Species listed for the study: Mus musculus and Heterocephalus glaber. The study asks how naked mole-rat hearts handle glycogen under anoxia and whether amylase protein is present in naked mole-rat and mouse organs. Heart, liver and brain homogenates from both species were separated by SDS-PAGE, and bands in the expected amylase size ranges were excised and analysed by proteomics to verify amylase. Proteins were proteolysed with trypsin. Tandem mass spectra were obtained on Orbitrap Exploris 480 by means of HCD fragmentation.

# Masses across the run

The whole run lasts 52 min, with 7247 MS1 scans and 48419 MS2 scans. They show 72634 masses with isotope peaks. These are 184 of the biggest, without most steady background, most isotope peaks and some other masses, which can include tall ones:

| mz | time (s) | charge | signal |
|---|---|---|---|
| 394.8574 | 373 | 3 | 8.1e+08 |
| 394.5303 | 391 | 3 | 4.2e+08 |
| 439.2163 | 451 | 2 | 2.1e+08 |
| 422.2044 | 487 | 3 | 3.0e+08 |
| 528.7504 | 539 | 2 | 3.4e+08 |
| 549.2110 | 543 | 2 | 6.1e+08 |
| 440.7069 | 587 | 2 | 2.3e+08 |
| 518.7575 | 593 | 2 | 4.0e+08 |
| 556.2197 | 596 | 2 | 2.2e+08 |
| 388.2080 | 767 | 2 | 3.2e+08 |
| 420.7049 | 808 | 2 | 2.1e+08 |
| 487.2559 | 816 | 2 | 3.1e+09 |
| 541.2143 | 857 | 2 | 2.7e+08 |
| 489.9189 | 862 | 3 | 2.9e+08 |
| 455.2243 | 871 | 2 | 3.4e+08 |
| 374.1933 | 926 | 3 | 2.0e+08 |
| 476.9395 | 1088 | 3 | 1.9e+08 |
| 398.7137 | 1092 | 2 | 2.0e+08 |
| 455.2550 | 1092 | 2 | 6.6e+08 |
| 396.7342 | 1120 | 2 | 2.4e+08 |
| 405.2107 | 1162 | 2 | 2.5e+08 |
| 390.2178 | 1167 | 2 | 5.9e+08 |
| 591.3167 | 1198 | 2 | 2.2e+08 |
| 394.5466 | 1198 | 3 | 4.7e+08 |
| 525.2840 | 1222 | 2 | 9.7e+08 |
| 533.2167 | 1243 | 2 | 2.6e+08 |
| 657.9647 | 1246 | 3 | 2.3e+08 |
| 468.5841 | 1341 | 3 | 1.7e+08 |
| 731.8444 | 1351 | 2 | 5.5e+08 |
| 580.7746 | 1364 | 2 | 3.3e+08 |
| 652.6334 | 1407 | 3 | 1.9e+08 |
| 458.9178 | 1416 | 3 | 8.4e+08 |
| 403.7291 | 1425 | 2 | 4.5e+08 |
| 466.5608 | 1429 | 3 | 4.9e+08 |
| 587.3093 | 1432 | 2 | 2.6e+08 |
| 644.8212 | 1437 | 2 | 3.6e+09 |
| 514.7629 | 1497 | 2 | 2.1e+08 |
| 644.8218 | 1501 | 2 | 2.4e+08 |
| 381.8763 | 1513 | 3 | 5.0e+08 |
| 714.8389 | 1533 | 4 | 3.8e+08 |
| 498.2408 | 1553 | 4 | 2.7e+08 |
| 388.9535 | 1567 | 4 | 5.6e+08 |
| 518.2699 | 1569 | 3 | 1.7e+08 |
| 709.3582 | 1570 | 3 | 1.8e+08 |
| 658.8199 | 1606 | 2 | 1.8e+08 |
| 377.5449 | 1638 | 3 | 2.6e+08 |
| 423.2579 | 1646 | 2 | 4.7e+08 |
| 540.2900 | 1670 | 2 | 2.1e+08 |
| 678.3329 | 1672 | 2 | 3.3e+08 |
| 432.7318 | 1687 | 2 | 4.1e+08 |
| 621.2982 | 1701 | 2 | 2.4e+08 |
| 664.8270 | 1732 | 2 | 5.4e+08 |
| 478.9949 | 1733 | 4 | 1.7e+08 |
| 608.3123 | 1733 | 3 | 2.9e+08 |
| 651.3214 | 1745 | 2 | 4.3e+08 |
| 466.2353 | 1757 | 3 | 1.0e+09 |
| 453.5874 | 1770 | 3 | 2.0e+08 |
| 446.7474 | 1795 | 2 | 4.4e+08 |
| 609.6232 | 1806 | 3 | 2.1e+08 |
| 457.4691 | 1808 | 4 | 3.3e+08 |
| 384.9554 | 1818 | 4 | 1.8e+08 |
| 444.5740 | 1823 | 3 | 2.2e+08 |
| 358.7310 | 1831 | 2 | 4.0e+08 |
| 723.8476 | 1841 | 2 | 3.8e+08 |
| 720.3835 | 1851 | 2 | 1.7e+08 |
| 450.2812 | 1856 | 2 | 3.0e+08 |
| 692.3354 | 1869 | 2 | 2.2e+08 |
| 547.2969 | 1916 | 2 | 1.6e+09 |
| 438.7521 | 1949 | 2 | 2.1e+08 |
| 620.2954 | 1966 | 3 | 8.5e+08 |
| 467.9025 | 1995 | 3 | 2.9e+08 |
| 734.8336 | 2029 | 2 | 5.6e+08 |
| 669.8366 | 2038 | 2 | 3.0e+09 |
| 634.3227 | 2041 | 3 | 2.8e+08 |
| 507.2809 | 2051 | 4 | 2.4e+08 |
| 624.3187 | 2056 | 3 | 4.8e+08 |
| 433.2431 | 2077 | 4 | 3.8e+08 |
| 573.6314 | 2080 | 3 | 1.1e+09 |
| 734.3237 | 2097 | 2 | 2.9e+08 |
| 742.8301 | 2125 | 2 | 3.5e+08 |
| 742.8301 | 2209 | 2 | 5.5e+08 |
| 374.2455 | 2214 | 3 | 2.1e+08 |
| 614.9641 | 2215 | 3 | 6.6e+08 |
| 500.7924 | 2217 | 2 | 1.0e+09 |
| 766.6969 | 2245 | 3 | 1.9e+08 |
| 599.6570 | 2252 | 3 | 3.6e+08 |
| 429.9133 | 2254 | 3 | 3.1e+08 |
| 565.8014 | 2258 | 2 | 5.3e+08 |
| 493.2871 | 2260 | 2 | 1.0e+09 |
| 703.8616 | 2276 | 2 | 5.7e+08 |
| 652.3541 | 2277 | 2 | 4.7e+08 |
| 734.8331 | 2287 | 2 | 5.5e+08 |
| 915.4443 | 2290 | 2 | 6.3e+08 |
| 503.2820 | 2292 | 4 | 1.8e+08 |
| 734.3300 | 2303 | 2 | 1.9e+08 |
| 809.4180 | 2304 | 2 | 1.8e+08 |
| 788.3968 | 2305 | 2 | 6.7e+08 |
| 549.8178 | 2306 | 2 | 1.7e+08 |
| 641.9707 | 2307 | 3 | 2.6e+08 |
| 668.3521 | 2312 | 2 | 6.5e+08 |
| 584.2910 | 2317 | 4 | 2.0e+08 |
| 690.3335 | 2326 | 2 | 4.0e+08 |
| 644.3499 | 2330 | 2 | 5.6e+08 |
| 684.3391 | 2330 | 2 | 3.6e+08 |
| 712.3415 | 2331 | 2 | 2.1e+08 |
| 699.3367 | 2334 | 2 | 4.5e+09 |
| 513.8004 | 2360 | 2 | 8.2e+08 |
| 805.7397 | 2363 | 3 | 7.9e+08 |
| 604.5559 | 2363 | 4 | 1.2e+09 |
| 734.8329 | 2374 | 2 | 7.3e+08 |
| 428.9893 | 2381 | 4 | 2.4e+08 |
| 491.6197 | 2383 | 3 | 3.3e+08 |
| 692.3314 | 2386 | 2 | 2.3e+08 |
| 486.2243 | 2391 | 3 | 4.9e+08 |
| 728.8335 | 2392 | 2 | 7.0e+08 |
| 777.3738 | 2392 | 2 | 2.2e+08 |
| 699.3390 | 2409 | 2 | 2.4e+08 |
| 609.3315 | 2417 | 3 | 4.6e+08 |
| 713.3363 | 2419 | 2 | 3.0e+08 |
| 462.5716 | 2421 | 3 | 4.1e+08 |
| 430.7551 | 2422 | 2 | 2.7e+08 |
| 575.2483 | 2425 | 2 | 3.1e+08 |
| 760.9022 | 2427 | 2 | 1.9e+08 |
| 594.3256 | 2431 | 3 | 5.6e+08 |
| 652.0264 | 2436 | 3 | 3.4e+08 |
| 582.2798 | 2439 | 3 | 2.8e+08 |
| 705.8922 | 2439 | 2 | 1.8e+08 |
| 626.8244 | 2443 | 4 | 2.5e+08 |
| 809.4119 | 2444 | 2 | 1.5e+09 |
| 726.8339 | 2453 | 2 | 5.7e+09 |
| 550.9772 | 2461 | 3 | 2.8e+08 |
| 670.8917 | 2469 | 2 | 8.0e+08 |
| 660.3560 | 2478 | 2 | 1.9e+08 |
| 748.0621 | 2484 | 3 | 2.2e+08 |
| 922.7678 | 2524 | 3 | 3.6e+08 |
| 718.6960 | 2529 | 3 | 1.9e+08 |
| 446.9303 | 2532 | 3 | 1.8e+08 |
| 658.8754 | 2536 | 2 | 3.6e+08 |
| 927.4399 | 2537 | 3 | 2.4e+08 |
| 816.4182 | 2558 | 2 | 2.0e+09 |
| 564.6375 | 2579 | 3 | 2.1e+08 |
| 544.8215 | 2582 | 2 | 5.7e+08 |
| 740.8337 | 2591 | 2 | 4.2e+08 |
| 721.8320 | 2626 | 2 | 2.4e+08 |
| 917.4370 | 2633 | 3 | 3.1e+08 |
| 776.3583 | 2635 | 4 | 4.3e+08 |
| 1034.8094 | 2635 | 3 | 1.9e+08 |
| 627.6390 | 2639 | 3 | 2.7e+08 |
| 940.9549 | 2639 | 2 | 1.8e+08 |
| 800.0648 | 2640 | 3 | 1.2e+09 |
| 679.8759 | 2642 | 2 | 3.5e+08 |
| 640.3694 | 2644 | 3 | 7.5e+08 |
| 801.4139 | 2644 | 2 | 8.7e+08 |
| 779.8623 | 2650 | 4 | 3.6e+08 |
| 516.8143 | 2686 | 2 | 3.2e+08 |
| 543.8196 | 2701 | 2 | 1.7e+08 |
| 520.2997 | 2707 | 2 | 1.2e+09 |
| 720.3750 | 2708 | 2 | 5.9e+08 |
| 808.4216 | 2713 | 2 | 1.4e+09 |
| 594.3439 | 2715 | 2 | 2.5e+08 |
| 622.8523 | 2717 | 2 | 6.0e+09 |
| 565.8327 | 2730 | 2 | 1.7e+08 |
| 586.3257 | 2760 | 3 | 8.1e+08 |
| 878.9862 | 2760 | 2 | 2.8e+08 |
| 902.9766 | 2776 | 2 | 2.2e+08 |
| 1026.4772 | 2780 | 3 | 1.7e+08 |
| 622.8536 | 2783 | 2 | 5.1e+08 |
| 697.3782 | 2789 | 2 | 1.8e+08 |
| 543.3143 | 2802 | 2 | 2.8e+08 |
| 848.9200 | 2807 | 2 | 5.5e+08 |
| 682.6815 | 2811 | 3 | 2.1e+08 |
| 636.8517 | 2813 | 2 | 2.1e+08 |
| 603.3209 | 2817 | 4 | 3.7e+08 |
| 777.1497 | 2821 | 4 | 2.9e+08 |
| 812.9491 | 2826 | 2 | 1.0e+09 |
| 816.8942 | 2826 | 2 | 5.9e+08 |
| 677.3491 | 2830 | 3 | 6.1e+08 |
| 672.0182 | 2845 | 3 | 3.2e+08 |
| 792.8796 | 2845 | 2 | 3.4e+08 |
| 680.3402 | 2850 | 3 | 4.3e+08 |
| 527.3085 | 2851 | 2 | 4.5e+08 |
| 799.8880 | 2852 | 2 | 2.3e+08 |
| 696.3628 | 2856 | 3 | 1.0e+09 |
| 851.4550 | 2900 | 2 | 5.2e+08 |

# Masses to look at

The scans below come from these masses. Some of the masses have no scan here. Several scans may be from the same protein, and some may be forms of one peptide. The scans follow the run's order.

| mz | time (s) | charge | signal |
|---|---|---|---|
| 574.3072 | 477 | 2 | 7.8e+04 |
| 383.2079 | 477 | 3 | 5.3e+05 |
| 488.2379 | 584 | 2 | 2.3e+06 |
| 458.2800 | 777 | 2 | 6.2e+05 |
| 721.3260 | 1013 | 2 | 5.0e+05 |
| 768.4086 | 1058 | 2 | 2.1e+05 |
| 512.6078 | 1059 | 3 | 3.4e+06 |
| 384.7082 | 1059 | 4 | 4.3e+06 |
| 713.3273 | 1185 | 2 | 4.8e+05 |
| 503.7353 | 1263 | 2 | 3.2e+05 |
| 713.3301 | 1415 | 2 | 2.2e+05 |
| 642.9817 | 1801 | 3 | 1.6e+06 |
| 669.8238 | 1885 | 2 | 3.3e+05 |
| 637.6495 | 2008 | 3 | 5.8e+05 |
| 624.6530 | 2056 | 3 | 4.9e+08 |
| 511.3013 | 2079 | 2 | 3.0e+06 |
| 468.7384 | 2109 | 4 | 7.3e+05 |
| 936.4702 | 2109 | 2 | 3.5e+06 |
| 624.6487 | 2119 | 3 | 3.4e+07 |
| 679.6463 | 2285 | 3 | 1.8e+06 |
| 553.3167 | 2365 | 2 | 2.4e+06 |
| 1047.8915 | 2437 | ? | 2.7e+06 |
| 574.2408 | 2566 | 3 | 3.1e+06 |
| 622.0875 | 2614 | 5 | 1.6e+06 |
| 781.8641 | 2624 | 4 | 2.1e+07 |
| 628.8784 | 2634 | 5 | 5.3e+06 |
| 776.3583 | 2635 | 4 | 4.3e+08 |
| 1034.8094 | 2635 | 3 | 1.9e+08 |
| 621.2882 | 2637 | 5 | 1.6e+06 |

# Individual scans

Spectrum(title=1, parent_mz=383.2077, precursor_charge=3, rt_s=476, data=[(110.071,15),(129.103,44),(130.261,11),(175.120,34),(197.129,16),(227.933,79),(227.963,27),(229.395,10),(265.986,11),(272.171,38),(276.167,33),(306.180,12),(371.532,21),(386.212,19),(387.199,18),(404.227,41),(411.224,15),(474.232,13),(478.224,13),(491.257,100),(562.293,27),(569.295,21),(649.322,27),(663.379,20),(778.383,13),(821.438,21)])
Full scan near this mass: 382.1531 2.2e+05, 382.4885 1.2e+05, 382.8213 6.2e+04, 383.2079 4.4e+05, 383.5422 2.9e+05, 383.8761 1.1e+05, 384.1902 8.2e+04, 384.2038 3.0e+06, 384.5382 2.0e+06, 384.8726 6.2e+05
Matched peaks:
- 175.120: y1 +R
- 276.167: y2 +T
- 404.227: y3 +Q
- 491.257: y4 +S
- 562.293: y5 +A
- 649.322: y6 +S
- 778.383: y7 +E
- 386.212: y3-H2O
- 387.199: y3-NH3
- 474.232: y4-NH3
- 569.295: b5-NH3
Putative IDs:
  QIKESASQTR	very strong, 99%
Source protein: Cytokine receptor-like factor 3 (Crlf3, Q9Z2L7, Mus musculus)

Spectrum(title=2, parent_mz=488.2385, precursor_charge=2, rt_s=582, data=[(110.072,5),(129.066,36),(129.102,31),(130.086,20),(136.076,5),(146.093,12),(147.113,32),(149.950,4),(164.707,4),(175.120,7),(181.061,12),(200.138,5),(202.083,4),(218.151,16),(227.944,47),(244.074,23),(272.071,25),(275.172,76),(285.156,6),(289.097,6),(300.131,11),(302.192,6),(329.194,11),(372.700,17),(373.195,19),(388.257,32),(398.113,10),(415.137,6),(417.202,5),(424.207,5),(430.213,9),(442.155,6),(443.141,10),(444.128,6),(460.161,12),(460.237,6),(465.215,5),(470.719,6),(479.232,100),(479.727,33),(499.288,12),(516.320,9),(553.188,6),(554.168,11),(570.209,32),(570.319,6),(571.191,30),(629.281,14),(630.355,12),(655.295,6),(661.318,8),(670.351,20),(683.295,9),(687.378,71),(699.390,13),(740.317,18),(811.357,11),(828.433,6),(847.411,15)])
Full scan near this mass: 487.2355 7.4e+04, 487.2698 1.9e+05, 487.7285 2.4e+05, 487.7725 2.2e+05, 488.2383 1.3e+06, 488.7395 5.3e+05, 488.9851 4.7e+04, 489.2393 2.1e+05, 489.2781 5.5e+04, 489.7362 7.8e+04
Matched peaks:
- 147.113: y1 +K
- 218.151: y2 +A
- 275.172: y3 +G
- 388.257: y4 +I
- 516.320: y5 +Q
- 630.355: y6 +N
- 687.378: y7 +G
- 847.411: y8 +C[Carbamidomethyl]
- 424.207: y8^2
- 289.097: b2 +QC[Carbamidomethyl]
- 460.161: b4 +GN
- 129.102: y1-H2O
- 130.086: y1-NH3
- 200.138: y2-H2O
- 499.288: y5-NH3
- 670.351: y7-NH3
- 272.071: b2-NH3
- 442.155: b4-H2O
- 570.209: b5-H2O
- 571.191: b5-NH3
- 683.295: b6-H2O
- 740.317: b7-H2O
- 811.357: b8-H2O
- 479.232: parent-H2O^2
- 479.727: parent-NH3^2
- 129.066: int GA
- 300.131: int GNQ
Putative IDs:
  QC[Carbamidomethyl]GNQIGAK	very strong, 99%
Source protein: Tubulin beta-2A chain (Tubb2a, Q7TMM9, Mus musculus) (or a close relative)

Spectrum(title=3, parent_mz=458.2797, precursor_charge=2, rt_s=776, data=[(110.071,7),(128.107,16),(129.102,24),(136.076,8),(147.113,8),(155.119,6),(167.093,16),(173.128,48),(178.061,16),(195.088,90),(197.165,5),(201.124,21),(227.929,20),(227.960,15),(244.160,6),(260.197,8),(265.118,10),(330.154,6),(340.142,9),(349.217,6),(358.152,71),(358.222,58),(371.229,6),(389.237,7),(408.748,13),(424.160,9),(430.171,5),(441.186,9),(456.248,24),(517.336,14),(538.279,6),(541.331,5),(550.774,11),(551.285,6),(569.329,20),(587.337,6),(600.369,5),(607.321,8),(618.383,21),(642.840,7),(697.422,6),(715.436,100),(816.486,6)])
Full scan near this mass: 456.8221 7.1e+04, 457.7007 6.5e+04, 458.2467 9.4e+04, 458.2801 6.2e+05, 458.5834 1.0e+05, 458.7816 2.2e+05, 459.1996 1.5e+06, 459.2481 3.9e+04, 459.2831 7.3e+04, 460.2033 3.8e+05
Matched peaks:
- 147.113: y1 +K
- 260.197: y2 +L
- 389.237: y3 +E
- 517.336: y4 +K
- 618.383: y5 +T
- 715.436: y6 +P
- 358.222: y6^2
- 816.486: y7 +T
- 408.748: y7^2
- 201.124: b2 +VT
- 129.102: y1-H2O
- 371.229: y3-H2O
- 600.369: y5-H2O
- 697.422: y6-H2O
- 349.217: y6-H2O^2
- 173.128: a2
- 456.248: int PTKE
- 569.329: int PTKEL
Putative IDs:
  VTPTKELK	very strong, 99%
Source protein: Amphiphysin (Amph, Q7TQF7, Mus musculus)

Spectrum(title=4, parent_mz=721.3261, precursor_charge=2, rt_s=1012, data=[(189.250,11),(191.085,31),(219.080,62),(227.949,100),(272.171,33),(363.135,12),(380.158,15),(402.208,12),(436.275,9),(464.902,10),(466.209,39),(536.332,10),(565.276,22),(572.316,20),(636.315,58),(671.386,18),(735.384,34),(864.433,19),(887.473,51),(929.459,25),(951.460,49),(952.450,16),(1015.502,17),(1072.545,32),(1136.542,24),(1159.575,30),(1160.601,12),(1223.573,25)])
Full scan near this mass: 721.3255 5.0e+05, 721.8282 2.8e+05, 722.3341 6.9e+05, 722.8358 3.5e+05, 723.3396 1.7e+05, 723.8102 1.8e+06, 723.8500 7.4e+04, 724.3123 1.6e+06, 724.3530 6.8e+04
Matched peaks:
- 466.209: y4
- 565.276: y5 +V
- 636.315: y6 +A
- 735.384: y7 +V
- 864.433: y8 +E
- 951.460: y9 +S
- 1136.542: y11 +GQ
- 1223.573: y12 +S
- 219.080: b2 +M[Oxidation]A
- 363.135: b4 +SG
- 402.208: y4-CH4SO
- 572.316: y6-CH4SO
- 671.386: y7-CH4SO
- 1072.545: y11-CH4SO
- 1159.575: y12-CH4SO
- 191.085: a2
Putative IDs:
  M[Oxidation]ASGQSEVAVGM[Oxidation]SR	very strong, 99%
Source protein: Exopolyphosphatase PRUNE1 (Prune1, Q8BIW1, Mus musculus)

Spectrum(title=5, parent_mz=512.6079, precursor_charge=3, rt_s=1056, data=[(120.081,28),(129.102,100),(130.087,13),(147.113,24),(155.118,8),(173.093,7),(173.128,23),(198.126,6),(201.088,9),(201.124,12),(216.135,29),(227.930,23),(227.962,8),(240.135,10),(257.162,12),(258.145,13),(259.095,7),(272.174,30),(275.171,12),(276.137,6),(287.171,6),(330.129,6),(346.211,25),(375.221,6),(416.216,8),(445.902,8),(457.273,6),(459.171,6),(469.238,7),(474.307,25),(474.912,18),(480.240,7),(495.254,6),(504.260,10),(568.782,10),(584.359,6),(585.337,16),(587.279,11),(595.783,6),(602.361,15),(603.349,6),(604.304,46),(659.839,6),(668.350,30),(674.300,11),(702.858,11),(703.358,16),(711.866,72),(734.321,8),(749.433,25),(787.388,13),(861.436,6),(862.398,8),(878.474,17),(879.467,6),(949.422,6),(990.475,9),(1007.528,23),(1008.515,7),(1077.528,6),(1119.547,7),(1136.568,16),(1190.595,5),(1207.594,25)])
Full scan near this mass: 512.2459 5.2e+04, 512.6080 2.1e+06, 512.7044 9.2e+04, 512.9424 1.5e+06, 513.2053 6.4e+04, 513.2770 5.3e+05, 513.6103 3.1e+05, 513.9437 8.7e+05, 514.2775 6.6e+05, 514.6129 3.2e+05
Matched peaks:
- 147.113: y1 +K
- 275.171: y2 +Q
- 346.211: y3 +A
- 474.307: y4 +K
- 602.361: y5 +Q
- 749.433: y6 +F
- 375.221: y6^2
- 878.474: y7 +E
- 1007.528: y8 +E
- 504.260: y8^2
- 1136.568: y9 +E
- 568.782: y9^2
- 1207.594: y10 +A
- 604.304: y10^2
- 668.350: y11^2 +K
- 445.902: y11^3
- 711.866: y12^2 +S
- 474.912: y12^3
- 201.124: b2 +IS
- 787.388: b7
- 1190.595: b10 +FQK
- 129.102: y1-H2O
- 130.087: y1-NH3
- 257.162: y2-H2O
- 258.145: y2-NH3
- 457.273: y4-NH3
- 585.337: y5-NH3
- 861.436: y7-NH3
- 990.475: y8-NH3
- 495.254: y8-H2O^2
- 1119.547: y9-NH3
- 595.783: y10-NH3^2
- 659.839: y11-NH3^2
- 702.858: y12-H2O^2
- 703.358: y12-NH3^2
- 173.128: a2
- 173.093: int AE-CO
- 198.126: int SK-H2O
- 201.088: int AE
- 216.135: int SK
- 259.095: int EE
- 276.137: int FQ
- 287.171: int SKA
- 330.129: int AEE
- 416.216: int SKAE
- 459.171: int AEEE
- 120.081: imm. F
Putative IDs:
  ISKAEEEFQKAQK	very strong, 99%
Source protein: Amphiphysin (Amph, Q7TQF7, Mus musculus)

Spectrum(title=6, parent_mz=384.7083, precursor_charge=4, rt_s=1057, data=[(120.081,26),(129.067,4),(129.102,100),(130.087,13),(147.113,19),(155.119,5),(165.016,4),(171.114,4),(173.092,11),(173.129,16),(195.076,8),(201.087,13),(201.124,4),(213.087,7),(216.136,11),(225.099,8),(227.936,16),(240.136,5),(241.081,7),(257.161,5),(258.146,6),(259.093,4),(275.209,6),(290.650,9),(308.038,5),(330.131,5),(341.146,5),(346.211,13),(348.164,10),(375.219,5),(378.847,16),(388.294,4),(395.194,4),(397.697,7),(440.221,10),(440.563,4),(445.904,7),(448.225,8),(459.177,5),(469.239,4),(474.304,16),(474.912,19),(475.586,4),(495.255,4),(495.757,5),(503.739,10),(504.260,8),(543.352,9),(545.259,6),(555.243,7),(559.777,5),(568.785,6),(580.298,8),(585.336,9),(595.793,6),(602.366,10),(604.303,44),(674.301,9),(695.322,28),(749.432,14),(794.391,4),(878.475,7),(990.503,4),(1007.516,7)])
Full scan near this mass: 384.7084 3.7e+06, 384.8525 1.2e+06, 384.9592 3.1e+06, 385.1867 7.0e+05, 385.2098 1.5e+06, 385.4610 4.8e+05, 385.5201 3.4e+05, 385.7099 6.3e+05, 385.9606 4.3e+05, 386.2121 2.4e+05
Same neutral mass as scan 5, in a different charge state and at about the same time. Recurring here: scan 5's y6^2, y7, y8, y8^2, y9^2, y10^2, y11^3 and y12^3.
Matched peaks:
- 147.113: y1 +K
- 346.211: y3 +AQ
- 474.304: y4 +K
- 602.366: y5 +Q
- 749.432: y6 +F
- 375.219: y6^2
- 878.475: y7 +E
- 1007.516: y8 +E
- 504.260: y8^2
- 568.785: y9^2 +E
- 604.303: y10^2 +A
- 445.904: y11^3 +K
- 474.912: y12^3 +S
- 201.124: b2 +IS
- 129.102: y1-H2O
- 130.087: y1-NH3
- 257.161: y2-H2O
- 258.146: y2-NH3
- 585.336: y5-NH3
- 990.503: y8-NH3
- 495.255: y8-H2O^2
- 559.777: y9-H2O^2
- 595.793: y10-NH3^2
- 173.129: a2
- 173.092: int AE-CO
- 201.087: int AE
- 216.136: int SK
- 241.081: int EE-H2O
- 259.093: int EE
- 330.131: int AEE
- 120.081: imm. F
- 495.757: y8-H2O^2 M+1
Putative IDs:
  ISKAEEEFQKAQK	very strong, 99%
Source protein: Amphiphysin (Amph, Q7TQF7, Mus musculus)

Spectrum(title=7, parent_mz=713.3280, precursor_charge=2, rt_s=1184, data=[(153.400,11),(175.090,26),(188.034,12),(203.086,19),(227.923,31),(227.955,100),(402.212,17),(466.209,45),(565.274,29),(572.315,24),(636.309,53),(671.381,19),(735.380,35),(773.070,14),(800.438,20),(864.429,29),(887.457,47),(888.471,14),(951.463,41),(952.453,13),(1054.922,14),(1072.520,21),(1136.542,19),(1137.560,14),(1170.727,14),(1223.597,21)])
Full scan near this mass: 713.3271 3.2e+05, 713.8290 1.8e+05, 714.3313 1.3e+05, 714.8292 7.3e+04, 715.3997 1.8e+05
Relative to scan 4, this peptide measures about 16.00 Da lighter. Shared peaks include scan 4's y4, y5, y6, y7, y8, y9 and y11. Shifted by that mass: that scan's b2 to 203.086.
Matched peaks:
- 466.209: y4
- 565.274: y5 +V
- 636.309: y6 +A
- 735.380: y7 +V
- 864.429: y8 +E
- 951.463: y9 +S
- 1136.542: y11 +GQ
- 203.086: b2 +MA
- 402.212: y4-CH4SO
- 572.315: y6-CH4SO
- 887.457: y9-CH4SO
- 175.090: a2
Putative IDs:
  MASGQSEVAVGM[Oxidation]SR	very strong, 99%
Source protein: Exopolyphosphatase PRUNE1 (Prune1, Q8BIW1, Mus musculus)

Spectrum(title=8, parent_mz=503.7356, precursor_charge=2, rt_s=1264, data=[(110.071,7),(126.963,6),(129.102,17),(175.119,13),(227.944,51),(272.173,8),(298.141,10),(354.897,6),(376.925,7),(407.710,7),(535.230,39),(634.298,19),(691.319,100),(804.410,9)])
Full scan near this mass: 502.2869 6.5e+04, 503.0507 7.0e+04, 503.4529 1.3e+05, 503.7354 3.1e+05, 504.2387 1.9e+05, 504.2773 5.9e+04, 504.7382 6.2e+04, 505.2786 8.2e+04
Matched peaks:
- 175.119: y1 +R
- 535.230: y4 +C[Carbamidomethyl]AE
- 634.298: y5 +V
- 691.319: y6 +G
- 804.410: y7 +I
- 298.141: b3-H2O
Putative IDs:
  DSIGVC[Carbamidomethyl]AER	very strong, 99%
Source protein: Cytokine receptor-like factor 3 (Crlf3, Q9Z2L7, Mus musculus)

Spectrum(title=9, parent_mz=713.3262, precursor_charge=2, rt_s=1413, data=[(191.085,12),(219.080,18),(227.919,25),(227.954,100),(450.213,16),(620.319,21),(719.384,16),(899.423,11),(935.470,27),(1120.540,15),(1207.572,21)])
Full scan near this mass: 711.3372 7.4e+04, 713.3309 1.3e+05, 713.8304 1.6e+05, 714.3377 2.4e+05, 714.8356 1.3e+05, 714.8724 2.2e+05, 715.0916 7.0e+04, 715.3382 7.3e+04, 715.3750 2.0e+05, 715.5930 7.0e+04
Compared with scan 4, the neutral mass is about 16.00 Da lighter. Recurring here: scan 4's b2. Shifted by that mass: that scan's y4 to 450.213, y6 to 620.319, y7 to 719.384, y9 to 935.470, y11 to 1120.540.
Matched peaks:
- 450.213: y4
- 620.319: y6 +AV
- 719.384: y7 +V
- 935.470: y9 +SE
- 1120.540: y11 +GQ
- 1207.572: y12 +S
- 219.080: b2 +M[Oxidation]A
- 191.085: a2
Putative IDs:
  M[Oxidation]ASGQSEVAVGMSR	strong, 90%
Source protein: Exopolyphosphatase PRUNE1 (Prune1, Q8BIW1, Mus musculus)

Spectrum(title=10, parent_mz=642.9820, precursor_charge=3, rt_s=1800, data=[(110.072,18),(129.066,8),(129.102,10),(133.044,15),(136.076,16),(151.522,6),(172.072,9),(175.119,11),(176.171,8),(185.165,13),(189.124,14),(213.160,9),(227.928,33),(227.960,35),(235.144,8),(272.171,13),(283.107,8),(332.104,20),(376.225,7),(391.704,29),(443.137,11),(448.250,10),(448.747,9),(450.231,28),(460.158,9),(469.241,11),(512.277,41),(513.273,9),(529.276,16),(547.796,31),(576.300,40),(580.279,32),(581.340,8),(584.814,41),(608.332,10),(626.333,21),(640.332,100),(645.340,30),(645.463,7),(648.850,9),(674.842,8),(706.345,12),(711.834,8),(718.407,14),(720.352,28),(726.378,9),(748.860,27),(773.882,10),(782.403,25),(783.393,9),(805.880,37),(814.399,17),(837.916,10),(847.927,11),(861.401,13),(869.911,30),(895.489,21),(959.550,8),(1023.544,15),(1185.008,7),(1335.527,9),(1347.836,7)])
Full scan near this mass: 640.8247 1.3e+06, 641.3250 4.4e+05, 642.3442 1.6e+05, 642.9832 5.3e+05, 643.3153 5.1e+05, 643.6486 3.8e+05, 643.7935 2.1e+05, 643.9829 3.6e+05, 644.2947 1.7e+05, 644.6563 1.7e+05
Matched peaks:
- 189.124: y2 +IG
- 645.340: b5
- 782.403: b6 +H
- 391.704: b6^2
- 895.489: b7 +I
- 448.250: b7^2
- 1023.544: b8 +Q
- 512.277: b8^2
- 547.796: b9^2 +A
- 576.300: b10^2 +G
- 640.332: b11^2 +Q
- 720.352: b12^2 +C[Carbamidomethyl]
- 748.860: b13^2 +G
- 805.880: b14^2 +N
- 869.911: b15^2 +Q
- 581.340: b5-CH4SO
- 718.407: b6-CH4SO
- 959.550: b8-CH4SO
- 711.834: b12-NH3^2
- 861.401: b15-NH3^2
- 129.066: int AG
- 172.072: int GN
- 185.165: int IV-CO
- 213.160: int IV
- 332.104: int C[Carbamidomethyl]GN
- 110.072: imm. H
- 133.044: imm. C(cam)
Putative IDs:
  M[Oxidation]REIVHIQAGQC[Carbamidomethyl]GNQIG	weak, 50%
  M[Oxidation]REIVHLQAGQC[Carbamidomethyl]GNQIG	weak, 50%
The sequence fits with Ile and with Leu.
Source protein: Tubulin beta-2A chain (Tubb2a, Q7TMM9, Mus musculus) (or a close relative)

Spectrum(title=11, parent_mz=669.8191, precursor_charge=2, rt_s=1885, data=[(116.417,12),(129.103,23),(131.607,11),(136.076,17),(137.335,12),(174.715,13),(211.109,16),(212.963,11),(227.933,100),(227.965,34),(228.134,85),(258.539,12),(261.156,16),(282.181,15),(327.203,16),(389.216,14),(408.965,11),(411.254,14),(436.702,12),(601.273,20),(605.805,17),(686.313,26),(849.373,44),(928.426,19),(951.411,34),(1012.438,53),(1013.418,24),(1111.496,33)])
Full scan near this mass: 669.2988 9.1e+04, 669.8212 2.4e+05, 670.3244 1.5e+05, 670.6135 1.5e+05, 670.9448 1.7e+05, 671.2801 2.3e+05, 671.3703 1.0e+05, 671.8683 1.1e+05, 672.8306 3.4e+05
Matched peaks:
- 261.156: y2 +NK
- 389.216: y4 +AG
- 686.313: y7 +N[Ammonia-loss]EA
- 849.373: y8 +Y
- 1012.438: y9 +Y
- 1111.496: y10 +V
- 228.134: b2 +IN
- 327.203: b3 +V
- 129.103: y1-H2O
- 211.109: b2-NH3
- 136.076: imm. Y
Putative IDs:
  INVYYN[Ammonia-loss]EAAGNK	moderate, 70%
Source protein: Tubulin beta-2A chain (Tubb2a, Q7TMM9, Mus musculus), if the peptide is right

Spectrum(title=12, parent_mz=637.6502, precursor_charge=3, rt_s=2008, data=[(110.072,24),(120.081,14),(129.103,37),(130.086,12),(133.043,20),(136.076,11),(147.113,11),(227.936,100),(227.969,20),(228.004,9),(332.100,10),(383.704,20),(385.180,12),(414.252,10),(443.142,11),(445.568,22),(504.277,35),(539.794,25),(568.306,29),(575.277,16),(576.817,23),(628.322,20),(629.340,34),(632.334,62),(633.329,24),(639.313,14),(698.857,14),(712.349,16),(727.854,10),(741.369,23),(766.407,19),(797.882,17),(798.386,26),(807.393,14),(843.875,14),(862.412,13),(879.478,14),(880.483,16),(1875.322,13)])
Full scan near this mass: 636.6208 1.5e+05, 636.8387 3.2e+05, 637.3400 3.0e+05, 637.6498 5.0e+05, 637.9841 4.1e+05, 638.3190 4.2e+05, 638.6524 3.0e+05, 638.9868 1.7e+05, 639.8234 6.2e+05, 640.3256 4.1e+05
Matched peaks:
- 629.340: b5
- 766.407: b6 +H
- 383.704: b6^2
- 879.478: b7 +I
- 504.277: b8^2 +Q
- 539.794: b9^2 +A
- 568.306: b10^2 +G
- 632.334: b11^2 +Q
- 712.349: b12^2 +C[Carbamidomethyl]
- 797.882: b14^2 +GN
- 332.100: int C[Carbamidomethyl]GN
- 385.180: int QAGQ
- 110.072: imm. H
- 133.043: imm. C(cam)
- 798.386: b14^2 M+1
- 880.483: b7 M+1
Putative IDs:
  MREIVHIQAGQC[Carbamidomethyl]GNQIG	weak, 50%
  MREIVHLQAGQC[Carbamidomethyl]GNQIG	weak, 50%
The sequence fits with Ile and with Leu.
Source protein: Tubulin beta-2A chain (Tubb2a, Q7TMM9, Mus musculus) (or a close relative)

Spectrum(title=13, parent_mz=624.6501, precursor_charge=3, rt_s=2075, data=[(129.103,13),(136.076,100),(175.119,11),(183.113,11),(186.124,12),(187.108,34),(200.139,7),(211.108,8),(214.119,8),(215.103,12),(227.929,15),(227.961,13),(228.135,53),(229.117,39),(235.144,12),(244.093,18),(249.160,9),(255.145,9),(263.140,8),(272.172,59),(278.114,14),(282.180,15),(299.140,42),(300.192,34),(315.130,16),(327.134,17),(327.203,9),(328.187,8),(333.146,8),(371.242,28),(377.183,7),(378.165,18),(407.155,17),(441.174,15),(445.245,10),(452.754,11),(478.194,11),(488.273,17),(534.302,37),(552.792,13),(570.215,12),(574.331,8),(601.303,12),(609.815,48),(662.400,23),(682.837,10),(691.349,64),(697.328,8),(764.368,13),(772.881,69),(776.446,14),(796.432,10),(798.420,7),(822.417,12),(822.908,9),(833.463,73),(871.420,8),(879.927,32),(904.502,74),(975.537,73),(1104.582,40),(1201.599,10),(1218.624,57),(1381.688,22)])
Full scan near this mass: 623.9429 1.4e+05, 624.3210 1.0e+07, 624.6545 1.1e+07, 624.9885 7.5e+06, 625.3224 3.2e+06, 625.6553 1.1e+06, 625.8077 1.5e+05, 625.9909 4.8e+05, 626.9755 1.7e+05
Matched peaks:
- 175.119: y1 +R
- 272.172: y2 +P
- 371.242: y3 +V
- 186.124: y3^2
- 534.302: y4 +Y
- 662.400: y5 +K
- 776.446: y6 +N
- 833.463: y7 +G
- 904.502: y8 +A
- 452.754: y8^2
- 975.537: y9 +A
- 488.273: y9^2
- 1104.582: y10 +E
- 552.792: y10^2
- 1218.624: y11 +N
- 609.815: y11^2
- 1381.688: y12 +Y
- 691.349: y12^2
- 772.881: y13^2 +Y
- 822.417: y14^2 +V
- 879.927: y15^2 +N[Deamidated]
- 229.117: b2 +IN[Deamidated]
- 328.187: b3 +V
- 255.145: y2-NH3
- 1201.599: y11-NH3
- 601.303: y11-NH3^2
- 682.837: y12-NH3^2
- 764.368: y13-NH3^2
- 871.420: y15-NH3^2
- 211.108: b2-H2O
- 300.192: a3
- 187.108: int N[Deamidated]V-CO
- 215.103: int N[Deamidated]V
- 235.144: int VY-CO
- 244.093: int NE
- 263.140: int VY
- 278.114: int YN
- 299.140: int YY-CO
- 315.130: int NEA
- 327.134: int YY
- 378.165: int N[Deamidated]VY
- 407.155: int YNE
- 478.194: int YNEA
- 136.076: imm. Y
Putative IDs:
  IN[Deamidated]VYYNEAAGNKYVPR	strong, 90%
Source protein: Tubulin beta-2A chain (Tubb2a, Q7TMM9, Mus musculus)

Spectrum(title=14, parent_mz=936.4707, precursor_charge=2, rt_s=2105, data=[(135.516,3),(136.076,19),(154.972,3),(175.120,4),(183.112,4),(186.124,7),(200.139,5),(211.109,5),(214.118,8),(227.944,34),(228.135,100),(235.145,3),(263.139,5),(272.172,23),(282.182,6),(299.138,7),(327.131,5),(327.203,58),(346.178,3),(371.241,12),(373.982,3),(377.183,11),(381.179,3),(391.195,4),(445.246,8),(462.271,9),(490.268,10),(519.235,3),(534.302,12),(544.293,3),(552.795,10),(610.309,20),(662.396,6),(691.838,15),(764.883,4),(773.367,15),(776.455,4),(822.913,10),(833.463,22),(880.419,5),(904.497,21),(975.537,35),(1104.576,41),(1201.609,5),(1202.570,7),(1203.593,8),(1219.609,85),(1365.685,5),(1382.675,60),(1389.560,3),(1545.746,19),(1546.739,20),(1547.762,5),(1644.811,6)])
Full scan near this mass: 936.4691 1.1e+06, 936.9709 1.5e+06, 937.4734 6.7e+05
The same neutral mass as scan 13, at another charge and at about the same time. A modification may sit on another residue here, which would move the fragments between the two sites. Shared peaks include scan 13's y4, y5, y6, y7, y8, y9, y10 and y10^2.
Matched peaks:
- 175.120: y1 +R
- 272.172: y2 +P
- 371.241: y3 +V
- 534.302: y4 +Y
- 662.396: y5 +K
- 776.455: y6 +N
- 833.463: y7 +G
- 904.497: y8 +A
- 975.537: y9 +A
- 1104.576: y10 +E
- 552.795: y10^2
- 1219.609: y11 +N[Deamidated]
- 610.309: y11^2
- 1382.675: y12 +Y
- 691.838: y12^2
- 1545.746: y13 +Y
- 773.367: y13^2
- 1644.811: y14 +V
- 822.913: y14^2
- 228.135: b2 +IN
- 327.203: b3 +V
- 490.268: b4 +Y
- 1201.609: y11-H2O
- 1202.570: y11-NH3
- 211.109: b2-NH3
- 200.139: a2
- 462.271: a4
- 186.124: int NV-CO
- 214.118: int NV
- 235.145: int VY-CO
- 263.139: int VY
- 377.183: int NVY
- 136.076: imm. Y
- 1546.739: y13 M+1
Putative IDs:
  INVYYN[Deamidated]EAAGNKYVPR	very strong, 99%
Source protein: Tubulin beta-2A chain (Tubb2a, Q7TMM9, Mus musculus)

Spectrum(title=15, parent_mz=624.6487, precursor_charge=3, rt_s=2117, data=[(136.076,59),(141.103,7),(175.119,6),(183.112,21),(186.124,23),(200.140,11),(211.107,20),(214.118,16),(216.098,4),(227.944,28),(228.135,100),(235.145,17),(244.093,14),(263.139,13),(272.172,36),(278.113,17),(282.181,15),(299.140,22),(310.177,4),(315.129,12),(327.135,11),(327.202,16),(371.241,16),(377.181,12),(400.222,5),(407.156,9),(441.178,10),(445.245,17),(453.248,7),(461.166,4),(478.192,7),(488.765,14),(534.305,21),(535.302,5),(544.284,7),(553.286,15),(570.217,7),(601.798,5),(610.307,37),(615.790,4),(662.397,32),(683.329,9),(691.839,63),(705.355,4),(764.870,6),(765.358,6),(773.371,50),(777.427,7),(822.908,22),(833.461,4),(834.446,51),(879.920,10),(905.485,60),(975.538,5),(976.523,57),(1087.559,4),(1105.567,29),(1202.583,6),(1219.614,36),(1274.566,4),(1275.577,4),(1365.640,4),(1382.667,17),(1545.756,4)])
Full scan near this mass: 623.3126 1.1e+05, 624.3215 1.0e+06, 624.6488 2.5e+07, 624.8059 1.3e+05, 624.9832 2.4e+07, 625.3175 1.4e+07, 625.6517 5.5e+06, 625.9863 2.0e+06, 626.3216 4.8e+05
The same neutral mass as scan 14, at another charge and at about the same time. A modification may sit on another residue here, which would move the fragments between the two sites. The peaks in common include that scan's y4, y5, y11, y11^2, y12, y12^2, y13^2 and y14^2.
Matched peaks:
- 175.119: y1 +R
- 272.172: y2 +P
- 371.241: y3 +V
- 186.124: y3^2
- 534.305: y4 +Y
- 662.397: y5 +K
- 777.427: y6 +N[Deamidated]
- 834.446: y7 +G
- 905.485: y8 +A
- 453.248: y8^2
- 976.523: y9 +A
- 488.765: y9^2
- 1105.567: y10 +E
- 553.286: y10^2
- 1219.614: y11 +N
- 610.307: y11^2
- 1382.667: y12 +Y
- 691.839: y12^2
- 773.371: y13^2 +Y
- 822.908: y14^2 +V
- 879.920: y15^2 +N
- 228.135: b2 +IN
- 327.202: b3 +V
- 1087.559: y10-H2O
- 544.284: y10-H2O^2
- 1202.583: y11-NH3
- 601.798: y11-NH3^2
- 1365.640: y12-NH3
- 683.329: y12-NH3^2
- 211.107: b2-NH3
- 310.177: b3-NH3
- 200.140: a2
- 214.118: int NV
- 216.098: int NE-CO
- 235.145: int VY-CO
- 244.093: int NE
- 263.139: int VY
- 278.113: int YN
- 299.140: int YY-CO
- 315.129: int NEA
- 327.135: int YY
- 377.181: int NVY
- 407.156: int YNE
- 441.178: int YYN
- 478.192: int YNEA
- 570.217: int YYNE
- 136.076: imm. Y
Putative IDs:
  INVYYNEAAGN[Deamidated]KYVPR	very strong, 99%
Source protein: Tubulin beta-2A chain (Tubb2a, Q7TMM9, Mus musculus)

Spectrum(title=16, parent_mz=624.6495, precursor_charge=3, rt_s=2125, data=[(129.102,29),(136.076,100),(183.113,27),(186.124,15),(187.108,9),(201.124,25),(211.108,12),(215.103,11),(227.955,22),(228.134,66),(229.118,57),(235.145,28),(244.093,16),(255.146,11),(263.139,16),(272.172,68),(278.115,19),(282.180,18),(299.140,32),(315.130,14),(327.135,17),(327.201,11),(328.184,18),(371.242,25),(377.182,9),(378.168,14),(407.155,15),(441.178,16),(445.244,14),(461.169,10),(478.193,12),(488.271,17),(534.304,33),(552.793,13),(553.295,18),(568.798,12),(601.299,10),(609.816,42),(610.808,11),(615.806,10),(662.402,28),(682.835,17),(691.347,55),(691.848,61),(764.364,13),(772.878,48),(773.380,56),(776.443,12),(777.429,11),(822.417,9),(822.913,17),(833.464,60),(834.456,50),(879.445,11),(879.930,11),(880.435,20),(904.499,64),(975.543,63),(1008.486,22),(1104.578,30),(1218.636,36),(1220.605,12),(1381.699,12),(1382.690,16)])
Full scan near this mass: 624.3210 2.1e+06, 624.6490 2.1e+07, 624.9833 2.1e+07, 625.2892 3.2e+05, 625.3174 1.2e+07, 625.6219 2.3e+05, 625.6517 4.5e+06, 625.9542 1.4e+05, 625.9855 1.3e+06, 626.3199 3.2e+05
Same neutral mass as scan 14, at another charge and at about the same time. A modification may sit on another residue here, which would move the fragments between the two sites. Shared peaks include scan 14's y4, y5, y6, y7, y8, y9, y10 and y10^2.
Matched peaks:
- 272.172: y2 +PR
- 371.242: y3 +V
- 186.124: y3^2
- 534.304: y4 +Y
- 662.402: y5 +K
- 776.443: y6 +N
- 833.464: y7 +G
- 904.499: y8 +A
- 975.543: y9 +A
- 488.271: y9^2
- 1104.578: y10 +E
- 552.793: y10^2
- 1218.636: y11 +N
- 609.816: y11^2
- 1381.699: y12 +Y
- 691.347: y12^2
- 772.878: y13^2 +Y
- 822.417: y14^2 +V
- 879.930: y15^2 +N[Deamidated]
- 229.118: b2 +IN[Deamidated]
- 328.184: b3 +V
- 255.146: y2-NH3
- 601.299: y11-NH3^2
- 682.835: y12-NH3^2
- 764.364: y13-NH3^2
- 211.108: b2-H2O
- 201.124: a2
- 187.108: int N[Deamidated]V-CO
- 215.103: int N[Deamidated]V
- 235.145: int VY-CO
- 244.093: int NE
- 263.139: int VY
- 278.115: int YN
- 299.140: int YY-CO
- 315.130: int NEA
- 327.135: int YY
- 378.168: int N[Deamidated]VY
- 407.155: int YNE
- 441.178: int YYN
- 478.193: int YNEA
- 136.076: imm. Y
- 691.848: y12^2 M+1
- 773.380: y13^2 M+1
- 822.913: y14^2 M+1
- 880.435: y15^2 M+1
Putative IDs:
  IN[Deamidated]VYYNEAAGNKYVPR	moderate, 80%
Source protein: Tubulin beta-2A chain (Tubb2a, Q7TMM9, Mus musculus), if the peptide is right

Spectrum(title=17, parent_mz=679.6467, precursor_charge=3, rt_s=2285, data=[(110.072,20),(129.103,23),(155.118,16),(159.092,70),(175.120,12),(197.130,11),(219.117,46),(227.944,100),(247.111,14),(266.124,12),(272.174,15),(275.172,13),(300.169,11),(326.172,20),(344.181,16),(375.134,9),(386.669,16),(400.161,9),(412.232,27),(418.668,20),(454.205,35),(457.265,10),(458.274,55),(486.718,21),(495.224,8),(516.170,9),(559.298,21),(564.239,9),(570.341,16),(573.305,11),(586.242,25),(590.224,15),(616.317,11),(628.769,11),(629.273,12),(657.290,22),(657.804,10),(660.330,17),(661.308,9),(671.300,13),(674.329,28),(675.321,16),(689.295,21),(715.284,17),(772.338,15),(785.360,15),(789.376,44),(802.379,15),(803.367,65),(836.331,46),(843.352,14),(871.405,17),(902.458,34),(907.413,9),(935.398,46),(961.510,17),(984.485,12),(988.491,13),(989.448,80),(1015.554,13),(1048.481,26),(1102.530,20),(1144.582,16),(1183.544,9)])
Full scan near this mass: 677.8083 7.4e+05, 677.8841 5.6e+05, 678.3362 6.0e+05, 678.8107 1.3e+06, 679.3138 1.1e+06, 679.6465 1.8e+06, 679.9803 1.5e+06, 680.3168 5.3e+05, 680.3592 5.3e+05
Matched peaks:
- 275.172: y2 +QK
- 412.232: y3 +H
- 559.298: y4 +F
- 674.329: y5 +D
- 803.367: y6 +E
- 989.448: y7 +W
- 495.224: y7^2
- 1102.530: y8 +L
- 247.111: b2 +M[Oxidation]V
- 836.331: b7
- 418.668: b7^2
- 935.398: b8 +V
- 1048.481: b9 +L
- 129.103: y1-H2O
- 785.360: y6-H2O
- 486.718: y7-NH3^2
- 984.485: b9-CH4SO
- 219.117: a2
- 266.124: int HQ
- 272.174: int LW-CO
- 300.169: int LW
- 375.134: int C[Carbamidomethyl]DV
- 400.161: int DFH
- 110.072: imm. H
- 159.092: imm. W
Putative IDs:
  M[Oxidation]VGEKC[Carbamidomethyl]DVLWEDFHQK	very strong, 99%
Source protein: Amphiphysin (Amph, Q7TQF7, Mus musculus)

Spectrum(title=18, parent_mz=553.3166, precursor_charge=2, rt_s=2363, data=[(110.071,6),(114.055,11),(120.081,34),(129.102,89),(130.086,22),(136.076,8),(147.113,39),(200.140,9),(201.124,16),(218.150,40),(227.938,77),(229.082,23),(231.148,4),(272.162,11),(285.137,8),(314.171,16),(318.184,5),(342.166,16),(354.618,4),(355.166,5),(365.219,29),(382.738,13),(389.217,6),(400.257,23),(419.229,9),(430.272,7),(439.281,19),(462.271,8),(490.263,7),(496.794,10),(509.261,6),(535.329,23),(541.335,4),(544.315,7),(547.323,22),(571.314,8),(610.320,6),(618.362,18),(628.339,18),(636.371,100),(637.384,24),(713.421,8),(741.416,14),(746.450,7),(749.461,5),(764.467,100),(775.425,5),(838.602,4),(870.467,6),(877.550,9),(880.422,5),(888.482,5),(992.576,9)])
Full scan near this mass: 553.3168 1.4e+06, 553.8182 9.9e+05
Matched peaks:
- 147.113: y1 +K
- 218.150: y2 +A
- 365.219: y3 +F
- 535.329: y5 +GI
- 636.371: y6 +T
- 764.467: y7 +K
- 382.738: y7^2
- 877.550: y8 +I
- 439.281: y8^2
- 992.576: y9 +D
- 496.794: y9^2
- 114.055: b1 +[Acetyl]-A
- 229.082: b2 +D
- 342.166: b3 +I
- 571.314: b5 +KT
- 741.416: b7 +GI
- 888.482: b8 +F
- 129.102: y1-H2O
- 130.086: y1-NH3
- 200.140: y2-H2O
- 201.124: y2-NH3
- 618.362: y6-H2O
- 746.450: y7-H2O
- 430.272: y8-H2O^2
- 610.320: b6-H2O
- 870.467: b8-H2O
- 314.171: a3
- 713.421: a7
- 544.315: parent-H2O^2
- 272.162: int TGI
- 318.184: int GIF
- 389.217: int GIFA
- 400.257: int IKTG
- 419.229: int TGIF
- 120.081: imm. F
Putative IDs:
  [Acetyl]-ADIKTGIFAK	very strong, 99%
Source protein: Amphiphysin (Amph, Q7TQF7, Mus musculus)

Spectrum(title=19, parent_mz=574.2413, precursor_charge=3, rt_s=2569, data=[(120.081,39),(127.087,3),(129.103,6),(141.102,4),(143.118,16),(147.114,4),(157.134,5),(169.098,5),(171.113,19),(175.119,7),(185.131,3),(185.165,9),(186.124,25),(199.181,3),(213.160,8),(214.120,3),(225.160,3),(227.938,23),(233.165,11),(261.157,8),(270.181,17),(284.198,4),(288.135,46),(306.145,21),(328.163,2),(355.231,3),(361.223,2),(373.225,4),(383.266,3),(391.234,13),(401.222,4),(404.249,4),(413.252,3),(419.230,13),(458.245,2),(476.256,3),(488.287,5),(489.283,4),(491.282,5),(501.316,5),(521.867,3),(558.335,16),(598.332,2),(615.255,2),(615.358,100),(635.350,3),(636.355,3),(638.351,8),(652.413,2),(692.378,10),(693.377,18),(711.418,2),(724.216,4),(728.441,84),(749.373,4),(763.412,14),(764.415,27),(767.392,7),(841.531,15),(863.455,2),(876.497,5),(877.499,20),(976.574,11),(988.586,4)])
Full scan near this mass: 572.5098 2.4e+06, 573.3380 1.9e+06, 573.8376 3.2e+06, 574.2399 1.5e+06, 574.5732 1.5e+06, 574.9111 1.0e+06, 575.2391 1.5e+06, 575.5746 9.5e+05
Matched peaks: none
Putative IDs: no confident match
Some peaks fit a peptide that may have been co-isolated: AVVLAGFGGLNK/2 at m/z 573.34, with y1 147.114, b2 171.113, y2 261.157, b3 270.181, b4 383.266, y6 635.350, y7 692.378, y8 763.412, y9 876.497

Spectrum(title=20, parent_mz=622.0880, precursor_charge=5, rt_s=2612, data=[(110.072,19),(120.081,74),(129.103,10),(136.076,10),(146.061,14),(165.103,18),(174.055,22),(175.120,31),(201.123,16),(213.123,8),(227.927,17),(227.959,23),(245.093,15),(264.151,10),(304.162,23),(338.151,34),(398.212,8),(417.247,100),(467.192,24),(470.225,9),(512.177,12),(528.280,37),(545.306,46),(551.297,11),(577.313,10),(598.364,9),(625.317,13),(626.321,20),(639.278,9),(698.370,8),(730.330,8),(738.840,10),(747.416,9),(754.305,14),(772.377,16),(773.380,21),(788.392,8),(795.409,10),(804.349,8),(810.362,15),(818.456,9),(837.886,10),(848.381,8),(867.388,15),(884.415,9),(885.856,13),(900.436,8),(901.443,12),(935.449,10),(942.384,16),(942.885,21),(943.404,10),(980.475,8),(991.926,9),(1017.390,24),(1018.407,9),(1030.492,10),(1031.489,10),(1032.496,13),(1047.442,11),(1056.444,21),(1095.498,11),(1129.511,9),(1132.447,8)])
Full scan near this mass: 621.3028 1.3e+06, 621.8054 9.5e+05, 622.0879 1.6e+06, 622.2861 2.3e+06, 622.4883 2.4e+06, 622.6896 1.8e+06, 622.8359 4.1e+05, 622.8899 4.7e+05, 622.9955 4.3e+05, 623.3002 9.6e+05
Matched peaks:
- 175.120: y1 +R
- 304.162: y2 +E
- 417.247: y3 +L
- 545.306: y4 +Q
- 1032.496: y9
- 738.840: y13^2
- 837.886: y15^2 +PT
- 338.151: b2 +FW[Trp->Kynurenin]
- 467.192: b3 +E
- 528.280: y4-NH3
- 264.151: y4-H2O^2
- 730.330: y13-NH3^2
- 201.123: int IS
- 110.072: imm. H
- 120.081: imm. F
- 136.076: imm. Y
Putative IDs:
  FW[Trp->Kynurenin]EVISDEHGIDPTGSYHGDSDLQLER	weak, 40%
Source protein: Tubulin beta-2A chain (Tubb2a, Q7TMM9, Mus musculus) (or a close relative), if the peptide is right

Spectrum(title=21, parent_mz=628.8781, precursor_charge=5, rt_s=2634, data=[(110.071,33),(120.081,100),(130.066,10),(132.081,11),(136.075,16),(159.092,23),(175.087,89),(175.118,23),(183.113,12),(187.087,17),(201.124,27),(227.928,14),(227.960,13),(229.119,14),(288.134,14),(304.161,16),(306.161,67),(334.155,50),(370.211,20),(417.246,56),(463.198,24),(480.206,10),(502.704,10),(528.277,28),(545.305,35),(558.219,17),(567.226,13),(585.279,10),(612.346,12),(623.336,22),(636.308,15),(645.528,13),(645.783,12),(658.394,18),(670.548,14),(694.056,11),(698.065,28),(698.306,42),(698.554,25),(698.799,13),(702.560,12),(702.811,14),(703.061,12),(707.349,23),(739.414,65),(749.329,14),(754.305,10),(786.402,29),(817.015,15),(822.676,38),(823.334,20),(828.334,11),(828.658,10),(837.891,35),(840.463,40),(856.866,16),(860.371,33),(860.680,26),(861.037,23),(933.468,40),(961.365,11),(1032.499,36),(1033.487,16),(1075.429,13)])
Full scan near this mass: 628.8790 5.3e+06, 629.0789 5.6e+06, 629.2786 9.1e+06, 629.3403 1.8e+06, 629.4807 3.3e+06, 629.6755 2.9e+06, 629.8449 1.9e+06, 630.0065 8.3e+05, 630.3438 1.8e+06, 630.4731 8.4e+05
Matched peaks:
- 175.118: y1 +R
- 304.161: y2 +E
- 417.246: y3 +L
- 545.305: y4 +Q
- 658.394: y5 +L
- 1032.499: y9
- 585.279: y10^2 +H
- 837.891: y15^2
- 822.676: y22^3
- 860.371: y23^3 +I
- 334.155: b2 +FW
- 463.198: b3 +E
- 828.334: b22^3
- 528.277: y4-NH3
- 306.161: a2
- 183.113: int IS-H2O
- 201.124: int IS
- 229.119: int EV
- 110.071: imm. H
- 120.081: imm. F
- 136.075: imm. Y
- 159.092: imm. W
Putative IDs:
  FWEVISDEHGIDPTGSYHGDSDLQLER with a calcium ion in place of two protons (+37.947 Da) (unlocalised)	weak, 40%
Source protein: Tubulin beta-2A chain (Tubb2a, Q7TMM9, Mus musculus) (or a close relative), if the peptide is right

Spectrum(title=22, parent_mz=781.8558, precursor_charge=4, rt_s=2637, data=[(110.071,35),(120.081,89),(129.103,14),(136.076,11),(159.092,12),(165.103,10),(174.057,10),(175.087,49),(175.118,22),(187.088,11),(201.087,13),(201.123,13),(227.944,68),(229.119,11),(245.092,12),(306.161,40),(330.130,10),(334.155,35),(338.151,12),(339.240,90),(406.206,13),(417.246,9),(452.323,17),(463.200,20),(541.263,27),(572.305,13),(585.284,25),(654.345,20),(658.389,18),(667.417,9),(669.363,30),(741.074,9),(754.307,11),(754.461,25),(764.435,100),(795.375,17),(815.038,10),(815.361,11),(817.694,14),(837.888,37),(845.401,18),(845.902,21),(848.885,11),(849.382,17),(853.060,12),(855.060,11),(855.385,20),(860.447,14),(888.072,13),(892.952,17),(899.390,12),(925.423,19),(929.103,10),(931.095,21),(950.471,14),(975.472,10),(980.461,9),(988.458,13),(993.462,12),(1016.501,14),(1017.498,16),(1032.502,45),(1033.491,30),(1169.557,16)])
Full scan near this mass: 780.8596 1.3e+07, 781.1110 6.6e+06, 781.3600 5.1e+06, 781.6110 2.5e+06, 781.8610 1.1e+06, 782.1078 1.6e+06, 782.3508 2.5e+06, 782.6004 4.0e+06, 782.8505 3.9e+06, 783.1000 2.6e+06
Matched peaks:
- 175.118: y1 +R
- 417.246: y3 +LE
- 658.389: y5 +LQ
- 860.447: y7 +SD
- 975.472: y8 +D
- 1032.502: y9 +G
- 1169.557: y10 +H
- 585.284: y10^2
- 837.888: y15^2
- 980.461: y18^2 +GID
- 855.060: y23^3
- 888.072: y24^3 +V
- 931.095: y25^3 +E
- 334.155: b2 +FW
- 463.200: b3 +E
- 899.390: b7
- 306.161: a2
- 110.071: imm. H
- 120.081: imm. F
- 136.076: imm. Y
- 159.092: imm. W
Putative IDs:
  FWEVISDEHGIDPTGSYHGDSDLQLER with a sodium ion in place of a proton (+21.982 Da) (unlocalised)	strong, 90%
Source protein: Tubulin beta-2A chain (Tubb2a, Q7TMM9, Mus musculus) (or a close relative)

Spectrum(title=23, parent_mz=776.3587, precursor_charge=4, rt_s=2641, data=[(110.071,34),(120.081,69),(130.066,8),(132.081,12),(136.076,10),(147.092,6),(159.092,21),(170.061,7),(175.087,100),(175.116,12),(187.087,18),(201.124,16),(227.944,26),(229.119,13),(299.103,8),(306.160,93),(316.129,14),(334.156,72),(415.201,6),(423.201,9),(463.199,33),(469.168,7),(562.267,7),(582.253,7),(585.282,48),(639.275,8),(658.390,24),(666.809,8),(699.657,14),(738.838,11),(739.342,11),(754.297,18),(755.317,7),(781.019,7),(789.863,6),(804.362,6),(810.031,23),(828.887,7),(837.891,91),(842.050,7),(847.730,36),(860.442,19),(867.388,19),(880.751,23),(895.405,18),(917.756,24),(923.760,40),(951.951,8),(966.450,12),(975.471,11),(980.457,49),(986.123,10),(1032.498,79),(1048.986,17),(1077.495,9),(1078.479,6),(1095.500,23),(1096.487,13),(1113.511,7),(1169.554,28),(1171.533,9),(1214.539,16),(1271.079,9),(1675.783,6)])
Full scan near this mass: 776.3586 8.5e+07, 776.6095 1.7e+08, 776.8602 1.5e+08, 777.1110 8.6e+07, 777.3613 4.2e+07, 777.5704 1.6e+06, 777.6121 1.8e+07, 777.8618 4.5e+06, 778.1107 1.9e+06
Relative to scan 22, this peptide measures about 21.99 Da lighter. Recurring here: that scan's y5, y7, y8, y9, y10, y10^2, y15^2 and y18^2. Moved by the same mass, divided by the ion's charge: scan 22's y23^3 to 847.730, y24^3 to 880.751, y25^3 to 923.760.
Matched peaks:
- 658.390: y5
- 860.442: y7 +SD
- 975.471: y8 +D
- 1032.498: y9 +G
- 1169.554: y10 +H
- 585.282: y10^2
- 666.809: y11^2 +Y
- 738.838: y13^2 +GS
- 837.891: y15^2 +PT
- 895.405: y16^2 +D
- 951.951: y17^2 +I
- 980.457: y18^2 +G
- 1048.986: y19^2 +H
- 699.657: y19^3
- 1113.511: y20^2 +E
- 781.019: y21^3 +D
- 1214.539: y22^2 +S
- 810.031: y22^3
- 1271.079: y23^2 +I
- 847.730: y23^3
- 880.751: y24^3 +V
- 923.760: y25^3 +E
- 334.156: b2 +FW
- 463.199: b3 +E
- 562.267: b4 +V
- 828.887: y15-H2O^2
- 306.160: a2
- 201.124: int IS
- 229.119: int EV
- 316.129: int WE
- 415.201: int WEV
- 423.201: int HGID
- 469.168: int SDEH
- 110.071: imm. H
- 120.081: imm. F
- 136.076: imm. Y
- 159.092: imm. W
- 739.342: y13^2 M+1
Putative IDs:
  FWEVISDEHGIDPTGSYHGDSDLQLER	very strong, 99%
Source protein: Tubulin beta-2A chain (Tubb2a, Q7TMM9, Mus musculus) (or a close relative)

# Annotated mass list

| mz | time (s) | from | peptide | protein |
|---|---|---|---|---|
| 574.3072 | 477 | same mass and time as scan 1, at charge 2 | QIKESASQTR | Crlf3 |
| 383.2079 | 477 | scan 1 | QIKESASQTR | Crlf3 |
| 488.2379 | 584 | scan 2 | QC[Carbamidomethyl]GNQIGAK | Tubb2a (or a close relative) |
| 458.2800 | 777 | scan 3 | VTPTKELK | Amph |
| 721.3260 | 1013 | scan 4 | M[Oxidation]ASGQSEVAVGM[Oxidation]SR | Prune1 |
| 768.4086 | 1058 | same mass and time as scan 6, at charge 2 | ISKAEEEFQKAQK | Amph |
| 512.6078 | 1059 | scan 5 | ISKAEEEFQKAQK | Amph |
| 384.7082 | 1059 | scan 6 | ISKAEEEFQKAQK | Amph |
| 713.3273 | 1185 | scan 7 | MASGQSEVAVGM[Oxidation]SR | Prune1 |
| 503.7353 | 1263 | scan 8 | DSIGVC[Carbamidomethyl]AER | Crlf3 |
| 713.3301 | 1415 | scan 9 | M[Oxidation]ASGQSEVAVGMSR | Prune1 |
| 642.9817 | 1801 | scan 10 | M[Oxidation]REIVHIQAGQC[Carbamidomethyl]GNQIG (I or L uncertain) | Tubb2a (or a close relative) |
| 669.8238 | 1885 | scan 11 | INVYYN[Ammonia-loss]EAAGNK (uncertain) | Tubb2a, if the peptide is right |
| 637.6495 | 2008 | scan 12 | MREIVHIQAGQC[Carbamidomethyl]GNQIG (I or L uncertain) | Tubb2a (or a close relative) |
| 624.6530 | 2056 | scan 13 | IN[Deamidated]VYYNEAAGNKYVPR | Tubb2a |
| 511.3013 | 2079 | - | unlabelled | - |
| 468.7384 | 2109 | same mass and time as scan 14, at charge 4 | INVYYN[Deamidated]EAAGNKYVPR | Tubb2a |
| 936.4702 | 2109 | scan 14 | INVYYN[Deamidated]EAAGNKYVPR | Tubb2a |
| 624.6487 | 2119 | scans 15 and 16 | INVYYNEAAGN[Deamidated]KYVPR | Tubb2a |
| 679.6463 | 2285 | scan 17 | M[Oxidation]VGEKC[Carbamidomethyl]DVLWEDFHQK | Amph |
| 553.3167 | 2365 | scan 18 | [Acetyl]-ADIKTGIFAK | Amph |
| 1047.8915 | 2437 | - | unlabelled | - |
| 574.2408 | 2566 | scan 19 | unlabelled | - |
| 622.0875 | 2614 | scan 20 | FW[Trp->Kynurenin]EVISDEHGIDPTGSYHGDSDLQLER (only a guess) | Tubb2a (or a close relative), if the peptide is right |
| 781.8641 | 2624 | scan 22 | FWEVISDEHGIDPTGSYHGDSDLQLER + a sodium ion in place of a proton (+21.982 Da) (site open) | Tubb2a (or a close relative) |
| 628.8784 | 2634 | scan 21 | FWEVISDEHGIDPTGSYHGDSDLQLER plus a calcium ion in place of two protons (+37.947 Da), site not determined (only a guess) | Tubb2a (or a close relative), if the peptide is right |
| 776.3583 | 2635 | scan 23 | FWEVISDEHGIDPTGSYHGDSDLQLER | Tubb2a (or a close relative) |
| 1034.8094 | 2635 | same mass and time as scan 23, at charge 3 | FWEVISDEHGIDPTGSYHGDSDLQLER | Tubb2a (or a close relative) |
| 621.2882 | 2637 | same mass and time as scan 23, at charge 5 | FWEVISDEHGIDPTGSYHGDSDLQLER | Tubb2a (or a close relative) |

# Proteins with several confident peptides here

- Scans 1 and 8: 2 peptides of Cytokine receptor-like factor 3 (Crlf3, Q9Z2L7, Mus musculus). These scans cover residues 43-52 and 331-339 of its 442 residues.
- Scans 2, 10, 12, 13, 14, 15, 22 and 23: 4 peptides of Tubulin beta-2A chain (Tubb2a, Q7TMM9, Mus musculus). These scans cover residues 1-62 of its 445 residues. 3 of the peptides could also come from a close relative. Scans 11, 16, 20 and 21 may belong here too.
- Scans 3, 5, 6, 17 and 18: 4 peptides of Amphiphysin (Amph, Q7TQF7, Mus musculus). These scans cover residues 2-11, 97-112, 166-178 and 309-316 of its 686 residues.